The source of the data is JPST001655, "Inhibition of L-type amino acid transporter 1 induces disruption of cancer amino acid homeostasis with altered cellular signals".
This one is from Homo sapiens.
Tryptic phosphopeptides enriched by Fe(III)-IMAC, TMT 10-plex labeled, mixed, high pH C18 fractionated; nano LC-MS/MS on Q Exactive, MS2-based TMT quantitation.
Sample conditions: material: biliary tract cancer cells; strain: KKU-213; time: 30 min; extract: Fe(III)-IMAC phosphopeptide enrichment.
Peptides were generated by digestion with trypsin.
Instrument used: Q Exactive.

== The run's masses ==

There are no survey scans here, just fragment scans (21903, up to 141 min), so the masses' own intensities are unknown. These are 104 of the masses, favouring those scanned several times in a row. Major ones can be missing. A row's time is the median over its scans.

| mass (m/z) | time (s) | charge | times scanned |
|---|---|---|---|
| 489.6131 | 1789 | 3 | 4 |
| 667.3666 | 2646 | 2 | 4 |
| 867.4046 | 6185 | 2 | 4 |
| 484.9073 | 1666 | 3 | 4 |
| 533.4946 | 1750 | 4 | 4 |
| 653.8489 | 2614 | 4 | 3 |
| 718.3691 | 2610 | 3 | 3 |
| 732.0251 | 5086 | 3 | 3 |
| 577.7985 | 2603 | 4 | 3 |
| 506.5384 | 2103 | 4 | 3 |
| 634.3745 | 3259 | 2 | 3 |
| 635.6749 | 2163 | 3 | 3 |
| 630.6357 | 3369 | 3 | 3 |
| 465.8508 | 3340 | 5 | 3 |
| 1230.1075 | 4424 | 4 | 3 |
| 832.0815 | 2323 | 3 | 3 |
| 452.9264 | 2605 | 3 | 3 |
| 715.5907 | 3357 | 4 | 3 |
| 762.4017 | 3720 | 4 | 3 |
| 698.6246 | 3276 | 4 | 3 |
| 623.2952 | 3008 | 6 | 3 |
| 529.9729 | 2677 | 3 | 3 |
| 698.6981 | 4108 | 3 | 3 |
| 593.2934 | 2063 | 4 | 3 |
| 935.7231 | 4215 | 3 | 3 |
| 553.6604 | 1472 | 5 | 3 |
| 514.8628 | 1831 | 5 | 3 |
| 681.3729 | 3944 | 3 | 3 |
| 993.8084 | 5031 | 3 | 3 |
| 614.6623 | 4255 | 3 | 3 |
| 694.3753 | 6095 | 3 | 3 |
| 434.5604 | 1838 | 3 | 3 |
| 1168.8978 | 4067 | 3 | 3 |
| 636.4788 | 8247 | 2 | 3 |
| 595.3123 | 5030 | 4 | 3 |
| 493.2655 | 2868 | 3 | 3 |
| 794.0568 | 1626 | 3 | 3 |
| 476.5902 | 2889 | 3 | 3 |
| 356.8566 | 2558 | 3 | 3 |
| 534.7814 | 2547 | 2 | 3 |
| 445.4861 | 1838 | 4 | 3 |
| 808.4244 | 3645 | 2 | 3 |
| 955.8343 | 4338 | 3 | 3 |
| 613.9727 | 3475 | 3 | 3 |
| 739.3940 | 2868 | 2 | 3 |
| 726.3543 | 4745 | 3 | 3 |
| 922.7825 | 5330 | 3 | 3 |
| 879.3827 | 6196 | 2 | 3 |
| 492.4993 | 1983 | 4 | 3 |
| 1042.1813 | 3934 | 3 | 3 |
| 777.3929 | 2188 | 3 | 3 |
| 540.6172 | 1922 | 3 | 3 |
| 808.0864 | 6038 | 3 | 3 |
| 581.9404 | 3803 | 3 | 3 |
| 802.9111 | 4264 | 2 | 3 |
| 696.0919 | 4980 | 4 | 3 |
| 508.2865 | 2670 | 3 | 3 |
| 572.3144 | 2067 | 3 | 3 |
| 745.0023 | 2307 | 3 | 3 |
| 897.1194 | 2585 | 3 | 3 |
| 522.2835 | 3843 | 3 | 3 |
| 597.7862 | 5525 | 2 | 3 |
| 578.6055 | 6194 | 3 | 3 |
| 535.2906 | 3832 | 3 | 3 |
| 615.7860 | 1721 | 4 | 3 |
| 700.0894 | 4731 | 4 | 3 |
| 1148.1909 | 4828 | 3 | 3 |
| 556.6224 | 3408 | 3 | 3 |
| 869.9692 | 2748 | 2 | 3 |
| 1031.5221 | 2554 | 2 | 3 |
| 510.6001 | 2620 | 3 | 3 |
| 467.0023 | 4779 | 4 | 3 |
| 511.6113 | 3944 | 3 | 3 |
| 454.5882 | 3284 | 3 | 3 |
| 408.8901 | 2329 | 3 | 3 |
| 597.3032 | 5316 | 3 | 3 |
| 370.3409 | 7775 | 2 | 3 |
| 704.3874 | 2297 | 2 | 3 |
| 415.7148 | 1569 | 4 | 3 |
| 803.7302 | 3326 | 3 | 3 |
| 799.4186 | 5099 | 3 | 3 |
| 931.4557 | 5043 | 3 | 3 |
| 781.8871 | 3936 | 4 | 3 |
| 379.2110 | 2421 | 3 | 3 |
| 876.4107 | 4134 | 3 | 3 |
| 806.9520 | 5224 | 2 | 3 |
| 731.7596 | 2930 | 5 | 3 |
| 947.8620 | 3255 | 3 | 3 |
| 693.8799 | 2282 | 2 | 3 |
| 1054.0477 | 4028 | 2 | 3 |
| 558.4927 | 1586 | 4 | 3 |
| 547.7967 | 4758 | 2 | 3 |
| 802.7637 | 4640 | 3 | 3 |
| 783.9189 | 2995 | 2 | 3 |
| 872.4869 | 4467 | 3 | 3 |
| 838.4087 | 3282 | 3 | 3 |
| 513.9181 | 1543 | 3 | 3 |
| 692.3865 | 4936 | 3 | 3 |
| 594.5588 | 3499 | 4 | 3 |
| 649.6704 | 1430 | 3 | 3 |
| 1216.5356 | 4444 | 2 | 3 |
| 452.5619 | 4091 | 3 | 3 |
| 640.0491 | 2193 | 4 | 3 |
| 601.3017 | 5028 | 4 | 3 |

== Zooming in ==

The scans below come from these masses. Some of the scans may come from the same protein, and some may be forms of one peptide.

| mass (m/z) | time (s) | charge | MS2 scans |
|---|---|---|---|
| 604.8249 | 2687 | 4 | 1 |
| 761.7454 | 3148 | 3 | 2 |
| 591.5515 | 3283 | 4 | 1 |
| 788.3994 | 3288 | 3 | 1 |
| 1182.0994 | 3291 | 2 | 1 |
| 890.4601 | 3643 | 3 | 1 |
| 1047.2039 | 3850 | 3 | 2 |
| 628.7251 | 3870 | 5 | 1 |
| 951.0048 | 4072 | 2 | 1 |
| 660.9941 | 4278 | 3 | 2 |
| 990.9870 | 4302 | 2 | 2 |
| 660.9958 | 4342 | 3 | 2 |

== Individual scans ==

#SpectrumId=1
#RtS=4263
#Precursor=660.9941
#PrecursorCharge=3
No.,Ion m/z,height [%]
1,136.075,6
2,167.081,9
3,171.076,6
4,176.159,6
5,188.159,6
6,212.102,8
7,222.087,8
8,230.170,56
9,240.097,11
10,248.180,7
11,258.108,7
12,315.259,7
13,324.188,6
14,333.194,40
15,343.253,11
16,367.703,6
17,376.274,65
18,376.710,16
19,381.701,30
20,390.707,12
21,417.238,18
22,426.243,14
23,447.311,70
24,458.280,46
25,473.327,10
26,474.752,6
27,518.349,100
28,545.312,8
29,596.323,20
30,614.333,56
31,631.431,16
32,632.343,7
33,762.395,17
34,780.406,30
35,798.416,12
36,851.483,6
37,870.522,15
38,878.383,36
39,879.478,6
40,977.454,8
What each peak is:
376.274 → y(1) +K[TMT6plex]
447.311 → y(2) +A
518.349 → y(3) +A
631.431 → y(4) +L
343.253 → b(1) +[TMT6plex]-L
458.280 → b(2) +D
545.312 → b(3) +S
614.333 → b(4)-H3PO4
798.416 → b(6)-H3PO4
878.383 → b(6)-H2O
977.454 → b(7)-H2O
315.259 → a(1)
230.170 → intact tag
Suggested sequence: [TMT6plex]-LDSS[Phospho]PSVS[Phospho]STLAAK[TMT6plex]
Est. probability: 40%
Also possible: [TMT6plex]-LDSS[Phospho]PSVSS[Phospho]TLAAK[TMT6plex] [30%]; [TMT6plex]-LDSS[Phospho]PSVSST[Phospho]LAAK[TMT6plex] [10%]; [TMT6plex]-LDSS[Phospho]PS[Phospho]VSSTLAAK[TMT6plex] [5%]; another sequence or form [15%]

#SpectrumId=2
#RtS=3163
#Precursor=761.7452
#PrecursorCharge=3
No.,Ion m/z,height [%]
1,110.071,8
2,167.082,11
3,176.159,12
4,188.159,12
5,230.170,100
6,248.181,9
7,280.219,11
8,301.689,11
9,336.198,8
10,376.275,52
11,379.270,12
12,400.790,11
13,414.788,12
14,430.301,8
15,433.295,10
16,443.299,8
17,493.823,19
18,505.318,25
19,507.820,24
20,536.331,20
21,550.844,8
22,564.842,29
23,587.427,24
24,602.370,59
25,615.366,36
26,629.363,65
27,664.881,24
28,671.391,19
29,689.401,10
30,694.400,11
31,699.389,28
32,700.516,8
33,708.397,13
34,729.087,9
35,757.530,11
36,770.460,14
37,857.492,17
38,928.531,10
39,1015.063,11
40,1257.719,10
What each peak is:
376.275 → y(1) +K[TMT6plex]
505.318 → y(2) +E
602.370 → y(3) +P
301.689 → y(3) 2+
587.427 → b(1) +[TMT6plex]-K[TMT6plex]
700.516 → b(2) +L
757.530 → b(3) +G
379.270 → b(3) 2+
414.788 → b(4) 2+ +A
443.299 → b(5) 2+ +G
507.820 → b(6) 2+ +E
536.331 → b(7) 2+ +G
564.842 → b(8) 2+ +G
1257.719 → b(9) +E
629.363 → b(9) 2+
664.881 → b(10) 2+ +A
708.397 → b(11) 2+ +S
671.391 → y(4)-H3PO4
336.198 → y(4)-H3PO4 2+
770.460 → y(5)-H3PO4
857.492 → y(6)-H3PO4
928.531 → y(7)-H3PO4
699.389 → b(11)-H2O 2+
729.087 → parent-H3PO4 3+
230.170 → intact tag
Suggested sequence: [TMT6plex]-K[TMT6plex]LGAGEGGEASVS[Phospho]PEK[TMT6plex]
Est. probability: 98%
Also possible: none

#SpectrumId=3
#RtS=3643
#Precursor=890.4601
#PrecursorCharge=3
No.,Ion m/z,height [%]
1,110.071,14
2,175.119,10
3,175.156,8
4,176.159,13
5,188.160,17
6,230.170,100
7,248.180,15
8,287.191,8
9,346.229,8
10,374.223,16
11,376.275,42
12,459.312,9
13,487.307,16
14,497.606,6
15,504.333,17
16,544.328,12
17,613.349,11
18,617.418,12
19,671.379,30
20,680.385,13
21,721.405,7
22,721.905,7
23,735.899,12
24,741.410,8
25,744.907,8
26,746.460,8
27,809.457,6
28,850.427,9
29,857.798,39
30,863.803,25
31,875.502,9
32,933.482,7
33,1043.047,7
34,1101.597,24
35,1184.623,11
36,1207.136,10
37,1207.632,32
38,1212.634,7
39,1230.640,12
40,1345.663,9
What each peak is:
376.275 → y(1) +K[TMT6plex]
504.333 → y(2) +Q
617.418 → y(3) +L
746.460 → y(4) +E
875.502 → y(5) +E
1101.597 → y(7) +PE
1230.640 → y(8) +E
1345.663 → y(9) +D
287.191 → b(1) +[TMT6plex]-G
374.223 → b(2) +S
487.307 → b(3) +L
544.328 → b(4) +G
1212.634 → y(8)-H2O
1043.047 → y(15)-H3PO4 2+
613.349 → b(5)-H3PO4
741.410 → b(6)-H3PO4
671.379 → b(10)-H3PO4 2+
735.899 → b(11)-H3PO4 2+
346.229 → a(2)
459.312 → a(3)
857.798 → parent-H3PO4 3+
230.170 → intact tag
Suggested sequence: [TMT6plex]-GSLGS[Phospho]QGAK[TMT6plex]DEPEEELQK[TMT6plex]
Est. probability: 99%
Also possible: none

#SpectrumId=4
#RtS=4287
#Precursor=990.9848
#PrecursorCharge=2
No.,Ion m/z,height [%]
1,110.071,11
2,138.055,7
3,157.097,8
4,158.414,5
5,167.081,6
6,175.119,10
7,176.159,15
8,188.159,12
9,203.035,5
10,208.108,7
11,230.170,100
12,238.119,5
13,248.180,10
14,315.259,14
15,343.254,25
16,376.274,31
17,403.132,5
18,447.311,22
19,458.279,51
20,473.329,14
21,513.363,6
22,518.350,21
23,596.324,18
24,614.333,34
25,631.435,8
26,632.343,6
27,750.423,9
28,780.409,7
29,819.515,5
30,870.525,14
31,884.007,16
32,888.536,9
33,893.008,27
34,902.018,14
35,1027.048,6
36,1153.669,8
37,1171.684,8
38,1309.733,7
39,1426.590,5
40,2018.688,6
What each peak is:
376.274 → y(1) +K[TMT6plex]
447.311 → y(2) +A
518.350 → y(3) +A
631.435 → y(4) +L
819.515 → y(6) +ST
343.254 → b(1) +[TMT6plex]-L
458.279 → b(2) +D
888.536 → y(7)-H3PO4
1171.684 → y(10)-H3PO4
614.333 → b(4)-H3PO4
315.259 → a(1)
230.170 → intact tag
Suggested sequence: [TMT6plex]-LDSS[Phospho]PSVS[Phospho]STLAAK[TMT6plex]
Est. probability: 65%
Also possible: [TMT6plex]-LDSSPS[Phospho]VS[Phospho]STLAAK[TMT6plex] [10%]; [TMT6plex]-LDSS[Phospho]PS[Phospho]VSSTLAAK[TMT6plex] [10%]; [TMT6plex]-LDS[Phospho]SPSVS[Phospho]STLAAK[TMT6plex] [5%]

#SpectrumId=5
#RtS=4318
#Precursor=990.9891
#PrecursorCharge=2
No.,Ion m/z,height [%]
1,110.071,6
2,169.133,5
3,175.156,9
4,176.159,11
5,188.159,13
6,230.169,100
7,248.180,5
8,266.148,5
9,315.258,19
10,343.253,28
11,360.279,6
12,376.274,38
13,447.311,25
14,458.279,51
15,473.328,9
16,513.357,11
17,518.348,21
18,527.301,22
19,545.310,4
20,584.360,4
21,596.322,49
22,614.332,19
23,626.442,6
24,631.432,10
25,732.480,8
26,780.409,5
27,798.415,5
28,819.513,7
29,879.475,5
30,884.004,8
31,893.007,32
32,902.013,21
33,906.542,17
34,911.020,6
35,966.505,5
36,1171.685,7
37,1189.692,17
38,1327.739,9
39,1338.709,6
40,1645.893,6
What each peak is:
376.274 → y(1) +K[TMT6plex]
447.311 → y(2) +A
518.348 → y(3) +A
631.432 → y(4) +L
732.480 → y(5) +T
819.513 → y(6) +S
906.542 → y(7) +S
343.253 → b(1) +[TMT6plex]-L
458.279 → b(2) +D
545.310 → b(3) +S
1171.685 → y(10)-H3PO4
527.301 → b(3)-H2O
614.332 → b(4)-H3PO4
315.258 → a(1)
230.169 → intact tag
Suggested sequence: [TMT6plex]-LDSS[Phospho]PS[Phospho]VSSTLAAK[TMT6plex]
Est. probability: 75%
Also possible: [TMT6plex]-LDSS[Phospho]PSVS[Phospho]STLAAK[TMT6plex] [15%]; [TMT6plex]-LDS[Phospho]S[Phospho]PSVSSTLAAK[TMT6plex] [5%]

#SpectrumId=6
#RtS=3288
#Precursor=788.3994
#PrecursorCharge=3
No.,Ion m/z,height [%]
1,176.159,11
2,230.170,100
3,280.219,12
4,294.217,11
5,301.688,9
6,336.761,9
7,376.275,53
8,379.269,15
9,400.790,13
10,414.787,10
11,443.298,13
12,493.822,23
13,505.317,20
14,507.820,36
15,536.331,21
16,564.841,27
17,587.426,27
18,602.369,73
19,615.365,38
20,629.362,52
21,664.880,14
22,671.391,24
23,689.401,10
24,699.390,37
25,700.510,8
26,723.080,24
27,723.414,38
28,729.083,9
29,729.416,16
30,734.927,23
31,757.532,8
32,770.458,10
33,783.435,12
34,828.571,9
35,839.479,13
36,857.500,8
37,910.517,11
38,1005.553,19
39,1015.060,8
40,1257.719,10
Against scan 2, this peptide measures about 79.96 Da heavier. Shared peaks include that scan's b(8) 2+, b(9), b(9) 2+, b(10) 2+, y(1), y(2), y(3) and y(3) 2+.
What each peak is:
376.275 → y(1) +K[TMT6plex]
505.317 → y(2) +E
602.369 → y(3) +P
301.688 → y(3) 2+
587.426 → b(1) +[TMT6plex]-K[TMT6plex]
294.217 → b(1) 2+
700.510 → b(2) +L
757.532 → b(3) +G
379.269 → b(3) 2+
828.571 → b(4) +A
414.787 → b(4) 2+
443.298 → b(5) 2+ +G
507.820 → b(6) 2+ +E
536.331 → b(7) 2+ +G
564.841 → b(8) 2+ +G
1257.719 → b(9) +E
629.362 → b(9) 2+
664.880 → b(10) 2+ +A
671.391 → y(4)-H3PO4
770.458 → y(5)-H3PO4
699.390 → b(11)-H3PO4 2+
230.170 → intact tag
Suggested sequence: [TMT6plex]-K[TMT6plex]LGAGEGGEAS[Phospho]VS[Phospho]PEK[TMT6plex]
Est. probability: 99%
Also possible: none

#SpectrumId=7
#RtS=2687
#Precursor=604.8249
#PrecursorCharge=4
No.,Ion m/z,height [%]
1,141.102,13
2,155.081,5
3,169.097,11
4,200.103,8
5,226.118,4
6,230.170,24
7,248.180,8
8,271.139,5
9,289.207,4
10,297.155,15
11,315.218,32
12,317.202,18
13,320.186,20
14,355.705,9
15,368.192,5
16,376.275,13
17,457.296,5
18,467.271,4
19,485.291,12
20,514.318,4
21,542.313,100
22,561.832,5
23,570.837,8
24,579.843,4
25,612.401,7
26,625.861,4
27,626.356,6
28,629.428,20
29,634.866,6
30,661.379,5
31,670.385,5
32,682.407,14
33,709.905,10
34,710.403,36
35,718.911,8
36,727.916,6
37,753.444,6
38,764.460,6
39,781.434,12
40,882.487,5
What each peak is:
376.275 → y(1) +K[TMT6plex]
629.428 → y(3) +PR
315.218 → y(3) 2+
317.202 → b(1) +[TMT6plex]-S
485.291 → b(3) +PA
542.313 → b(4) +G
710.403 → b(6) +PA
781.434 → b(7) +A
882.487 → b(8) +T
612.401 → y(3)-NH3
570.837 → y(9)-H3PO4 2+
634.866 → y(10)-H3PO4 2+
670.385 → y(11)-H3PO4 2+
718.911 → y(12)-H3PO4 2+
289.207 → a(1)
457.296 → a(3)
514.318 → a(4)
682.407 → a(6)
753.444 → a(7)
141.102 → int(PA-CO)
155.081 → int(GP)
169.097 → int(PA)
200.103 → int(AQ)
226.118 → int(PAG)
271.139 → int(AQA)
297.155 → int(PAQ)
368.192 → int(PAQA)
230.170 → intact tag
Suggested sequence: [TMT6plex]-SPAGPAATPAQAQAAST[Phospho]PRK[TMT6plex]
Est. probability: 80%
Also possible: [TMT6plex]-SPAGPAATPAQAQAAS[Phospho]TPRK[TMT6plex] [20%]

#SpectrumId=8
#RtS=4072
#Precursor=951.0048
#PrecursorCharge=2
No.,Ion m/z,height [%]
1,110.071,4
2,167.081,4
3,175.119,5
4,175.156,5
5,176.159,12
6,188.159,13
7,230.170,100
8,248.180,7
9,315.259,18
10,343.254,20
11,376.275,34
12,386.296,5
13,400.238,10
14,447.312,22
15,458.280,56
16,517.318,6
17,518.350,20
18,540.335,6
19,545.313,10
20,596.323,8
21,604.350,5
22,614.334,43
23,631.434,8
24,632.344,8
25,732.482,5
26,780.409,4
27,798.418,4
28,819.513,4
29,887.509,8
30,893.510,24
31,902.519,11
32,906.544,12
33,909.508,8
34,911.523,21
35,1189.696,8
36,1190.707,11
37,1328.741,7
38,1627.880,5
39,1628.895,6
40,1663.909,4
What each peak is:
376.275 → y(1) +K[TMT6plex]
447.312 → y(2) +A
518.350 → y(3) +A
631.434 → y(4) +L
732.482 → y(5) +T
819.513 → y(6) +S
906.544 → y(7) +S
1189.696 → y(10) +PSV
343.254 → b(1) +[TMT6plex]-L
458.280 → b(2) +D
545.313 → b(3) +S
614.334 → b(4)-H3PO4
798.418 → b(6)-H3PO4
315.259 → a(1)
517.318 → a(3)
230.170 → intact tag
1190.707 → y(10) isotope
Suggested sequence: [TMT6plex]-LDSS[Phospho]PSVSSTLAAK[TMT6plex]
Est. probability: 90%
Also possible: [TMT6plex]-LDSSPS[Phospho]VSSTLAAK[TMT6plex] [10%]

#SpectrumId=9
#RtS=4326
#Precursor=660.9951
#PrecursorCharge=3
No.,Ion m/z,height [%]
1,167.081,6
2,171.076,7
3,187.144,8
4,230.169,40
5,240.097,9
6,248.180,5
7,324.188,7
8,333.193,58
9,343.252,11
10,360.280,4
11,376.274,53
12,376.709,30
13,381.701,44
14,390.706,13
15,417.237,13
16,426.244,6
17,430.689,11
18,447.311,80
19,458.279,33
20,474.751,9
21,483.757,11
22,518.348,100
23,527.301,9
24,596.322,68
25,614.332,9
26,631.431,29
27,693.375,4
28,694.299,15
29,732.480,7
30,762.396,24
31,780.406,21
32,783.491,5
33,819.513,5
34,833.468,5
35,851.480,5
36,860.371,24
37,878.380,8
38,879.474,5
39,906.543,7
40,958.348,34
Compared with scan 8, this peptide measures about 79.97 Da heavier. Shared peaks include that scan's b(2), y(1), y(2), y(3), y(4), y(5), y(6) and y(7).
What each peak is:
376.274 → y(1) +K[TMT6plex]
447.311 → y(2) +A
518.348 → y(3) +A
631.431 → y(4) +L
732.480 → y(5) +T
819.513 → y(6) +S
906.543 → y(7) +S
343.252 → b(1) +[TMT6plex]-L
458.279 → b(2) +D
527.301 → b(3)-H3PO4
694.299 → b(4)-H3PO4
878.380 → b(6)-H3PO4
958.348 → b(6)-H2O
230.169 → intact tag
Suggested sequence: [TMT6plex]-LDS[Phospho]S[Phospho]PSVSSTLAAK[TMT6plex]
Est. probability: 80%
Also possible: [TMT6plex]-LDSS[Phospho]PS[Phospho]VSSTLAAK[TMT6plex] [10%]; [TMT6plex]-LDS[Phospho]SPS[Phospho]VSSTLAAK[TMT6plex] [5%]

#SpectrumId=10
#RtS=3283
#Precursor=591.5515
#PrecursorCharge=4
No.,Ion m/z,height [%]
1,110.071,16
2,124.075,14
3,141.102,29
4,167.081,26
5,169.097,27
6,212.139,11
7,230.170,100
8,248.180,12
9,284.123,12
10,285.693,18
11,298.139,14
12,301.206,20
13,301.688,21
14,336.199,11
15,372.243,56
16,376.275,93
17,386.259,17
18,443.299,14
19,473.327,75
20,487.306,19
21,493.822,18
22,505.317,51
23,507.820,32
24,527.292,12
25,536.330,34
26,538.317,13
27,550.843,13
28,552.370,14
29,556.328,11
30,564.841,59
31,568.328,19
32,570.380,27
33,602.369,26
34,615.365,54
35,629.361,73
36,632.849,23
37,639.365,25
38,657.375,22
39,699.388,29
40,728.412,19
Same neutral mass as scan 6, at another charge and at about the same time. Recurring here: that scan's b(6) 2+, b(7) 2+, b(8) 2+, b(9) 2+, y(1), y(2), y(3) and y(3) 2+.
What each peak is:
376.275 → y(1) +K[TMT6plex]
505.317 → y(2) +E
602.369 → y(3) +P
301.688 → y(3) 2+
443.299 → b(5) 2+
507.820 → b(6) 2+ +E
536.330 → b(7) 2+ +G
564.841 → b(8) 2+ +G
629.361 → b(9) 2+ +E
487.306 → y(2)-H2O
336.199 → y(4)-H3PO4 2+
556.328 → b(8)-NH3 2+
699.388 → b(11)-H3PO4 2+
230.170 → intact tag
Suggested sequence: [TMT6plex]-K[TMT6plex]LGAGEGGEAS[Phospho]VS[Phospho]PEK[TMT6plex]
Est. probability: 99%
Also possible: none

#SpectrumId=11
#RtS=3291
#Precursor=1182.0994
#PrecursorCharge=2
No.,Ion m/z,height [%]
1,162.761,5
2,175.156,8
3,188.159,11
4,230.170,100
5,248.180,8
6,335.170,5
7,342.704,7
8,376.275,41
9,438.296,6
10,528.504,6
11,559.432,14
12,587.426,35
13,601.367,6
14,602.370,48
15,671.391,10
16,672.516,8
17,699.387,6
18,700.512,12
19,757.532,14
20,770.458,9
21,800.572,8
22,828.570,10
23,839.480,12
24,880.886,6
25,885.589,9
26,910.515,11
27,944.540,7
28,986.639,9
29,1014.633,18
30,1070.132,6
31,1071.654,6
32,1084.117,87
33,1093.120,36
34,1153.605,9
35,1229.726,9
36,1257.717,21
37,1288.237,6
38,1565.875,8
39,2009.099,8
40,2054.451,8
Same neutral mass as scan 6, in a different charge state and at about the same time. Recurring here: that scan's b(1), b(2), b(3), b(4), b(9), y(1) and y(3).
What each peak is:
376.275 → y(1) +K[TMT6plex]
602.370 → y(3) +PE
587.426 → b(1) +[TMT6plex]-K[TMT6plex]
700.512 → b(2) +L
757.532 → b(3) +G
828.570 → b(4) +A
885.589 → b(5) +G
1014.633 → b(6) +E
1071.654 → b(7) +G
1257.717 → b(9) +GE
671.391 → y(4)-H3PO4
770.458 → y(5)-H3PO4
699.387 → b(11)-H3PO4 2+
559.432 → a(1)
672.516 → a(2)
800.572 → a(4)
986.639 → a(6)
1229.726 → a(9)
230.170 → intact tag
Suggested sequence: [TMT6plex]-K[TMT6plex]LGAGEGGEAS[Phospho]VS[Phospho]PEK[TMT6plex]
Est. probability: 99%
Also possible: none

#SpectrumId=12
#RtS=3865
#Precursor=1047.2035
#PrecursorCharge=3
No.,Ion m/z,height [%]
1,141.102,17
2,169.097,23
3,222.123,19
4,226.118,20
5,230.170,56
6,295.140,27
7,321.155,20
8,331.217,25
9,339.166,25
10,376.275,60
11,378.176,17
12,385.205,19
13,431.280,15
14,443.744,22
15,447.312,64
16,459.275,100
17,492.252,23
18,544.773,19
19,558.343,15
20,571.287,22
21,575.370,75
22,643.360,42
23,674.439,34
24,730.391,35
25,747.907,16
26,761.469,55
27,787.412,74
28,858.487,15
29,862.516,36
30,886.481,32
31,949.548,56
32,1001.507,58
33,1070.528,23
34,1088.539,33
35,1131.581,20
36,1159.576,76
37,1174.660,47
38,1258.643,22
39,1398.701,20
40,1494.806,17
What each peak is:
376.275 → y(1) +K[TMT6plex]
447.312 → y(2) +A
575.370 → y(3) +Q
674.439 → y(4) +V
761.469 → y(5) +S
862.516 → y(6) +T
949.548 → y(7) +S
1174.660 → y(9) +PQ
331.217 → b(1) +[TMT6plex]-T
459.275 → b(2) +Q
643.360 → b(4) +PS
730.391 → b(5) +S
787.412 → b(6) +G
886.481 → b(7) +V
1001.507 → b(8) +D
1088.539 → b(9) +S
1159.576 → b(10) +A
1258.643 → b(11) +V
558.343 → y(3)-NH3
1070.528 → b(9)-H2O
1398.701 → b(13)-H2O
431.280 → a(2)
858.487 → a(7)
1131.581 → a(10)
141.102 → int(PA-CO)
169.097 → int(PA)
226.118 → int(QP)
230.170 → intact tag
Suggested sequence: [TMT6plex]-TQPSSGVDSAVGTLPATS[Phospho]PQSTSVQAK[TMT6plex]
Est. probability: 70%
Also possible: [TMT6plex]-TQPSSGVDSAVGT[Phospho]LPATSPQSTSVQAK[TMT6plex] [20%]; [TMT6plex]-TQPSSGVDSAVGTLPAT[Phospho]SPQSTSVQAK[TMT6plex] [10%]

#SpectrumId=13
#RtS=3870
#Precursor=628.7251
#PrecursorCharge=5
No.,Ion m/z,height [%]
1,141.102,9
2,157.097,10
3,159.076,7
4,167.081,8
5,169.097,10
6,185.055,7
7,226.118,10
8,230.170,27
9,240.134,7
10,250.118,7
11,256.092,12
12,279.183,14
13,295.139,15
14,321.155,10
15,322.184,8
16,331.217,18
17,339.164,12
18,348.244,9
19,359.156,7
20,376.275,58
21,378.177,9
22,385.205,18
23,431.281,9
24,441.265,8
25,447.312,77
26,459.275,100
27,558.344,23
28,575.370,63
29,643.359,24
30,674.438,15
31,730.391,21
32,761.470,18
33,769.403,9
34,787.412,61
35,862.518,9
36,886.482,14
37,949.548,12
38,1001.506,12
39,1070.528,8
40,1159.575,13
What each peak is:
376.275 → y(1) +K[TMT6plex]
447.312 → y(2) +A
575.370 → y(3) +Q
674.438 → y(4) +V
761.470 → y(5) +S
862.518 → y(6) +T
949.548 → y(7) +S
331.217 → b(1) +[TMT6plex]-T
459.275 → b(2) +Q
643.359 → b(4) +PS
730.391 → b(5) +S
787.412 → b(6) +G
886.482 → b(7) +V
1001.506 → b(8) +D
1159.575 → b(10) +SA
558.344 → y(3)-NH3
441.265 → b(2)-H2O
769.403 → b(6)-H2O
1070.528 → b(9)-H2O
431.281 → a(2)
141.102 → int(PA-CO)
157.097 → int(GV)
159.076 → int(SA)
169.097 → int(PA)
226.118 → int(QP)
359.156 → int(SGVD)
230.170 → intact tag
Suggested sequence: [TMT6plex]-TQPSSGVDSAVGTLPATS[Phospho]PQSTSVQAK[TMT6plex]
Est. probability: 65%
Also possible: [TMT6plex]-TQPSSGVDSAVGT[Phospho]LPATSPQSTSVQAK[TMT6plex] [15%]; [TMT6plex]-TQPSSGVDSAVGTLPAT[Phospho]SPQSTSVQAK[TMT6plex] [10%]

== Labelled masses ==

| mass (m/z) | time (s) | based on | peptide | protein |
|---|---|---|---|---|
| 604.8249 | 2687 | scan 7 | [TMT6plex]-SPAGPAATPAQAQAAST[Phospho]PRK[TMT6plex] (site uncertain) | TCOF1 |
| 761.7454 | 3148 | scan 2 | [TMT6plex]-K[TMT6plex]LGAGEGGEASVS[Phospho]PEK[TMT6plex] | TCOF1 |
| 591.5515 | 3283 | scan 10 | [TMT6plex]-K[TMT6plex]LGAGEGGEAS[Phospho]VS[Phospho]PEK[TMT6plex] | TCOF1 |
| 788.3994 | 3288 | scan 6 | [TMT6plex]-K[TMT6plex]LGAGEGGEAS[Phospho]VS[Phospho]PEK[TMT6plex] | TCOF1 |
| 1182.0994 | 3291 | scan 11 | [TMT6plex]-K[TMT6plex]LGAGEGGEAS[Phospho]VS[Phospho]PEK[TMT6plex] | TCOF1 |
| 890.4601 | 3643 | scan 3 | [TMT6plex]-GSLGS[Phospho]QGAK[TMT6plex]DEPEEELQK[TMT6plex] | TCOF1 |
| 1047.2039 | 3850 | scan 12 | [TMT6plex]-TQPSSGVDSAVGTLPATS[Phospho]PQSTSVQAK[TMT6plex] (site uncertain) | TCOF1 |
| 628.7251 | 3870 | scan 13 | [TMT6plex]-TQPSSGVDSAVGTLPATS[Phospho]PQSTSVQAK[TMT6plex] (site uncertain) | TCOF1 |
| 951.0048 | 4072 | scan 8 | [TMT6plex]-LDSS[Phospho]PSVSSTLAAK[TMT6plex] (site uncertain) | TCOF1 |
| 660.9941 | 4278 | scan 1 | [TMT6plex]-LDSS[Phospho]PSVS[Phospho]STLAAK[TMT6plex] (site uncertain) | TCOF1 |
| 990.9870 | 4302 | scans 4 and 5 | [TMT6plex]-LDSS[Phospho]PS[Phospho]VSSTLAAK[TMT6plex] (site uncertain) | TCOF1 |
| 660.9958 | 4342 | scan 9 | [TMT6plex]-LDS[Phospho]S[Phospho]PSVSSTLAAK[TMT6plex] (site uncertain) | TCOF1 |

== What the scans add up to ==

- Scans 1, 2, 3, 4, 5, 6, 7, 8, 9, 10, 11, 12 and 13: 5 peptides of Treacle protein (TCOF1, Q13428). These scans cover residues 967-986, 1094-1120, 1225-1238, 1366-1381 and 1406-1423 of its 1488 residues.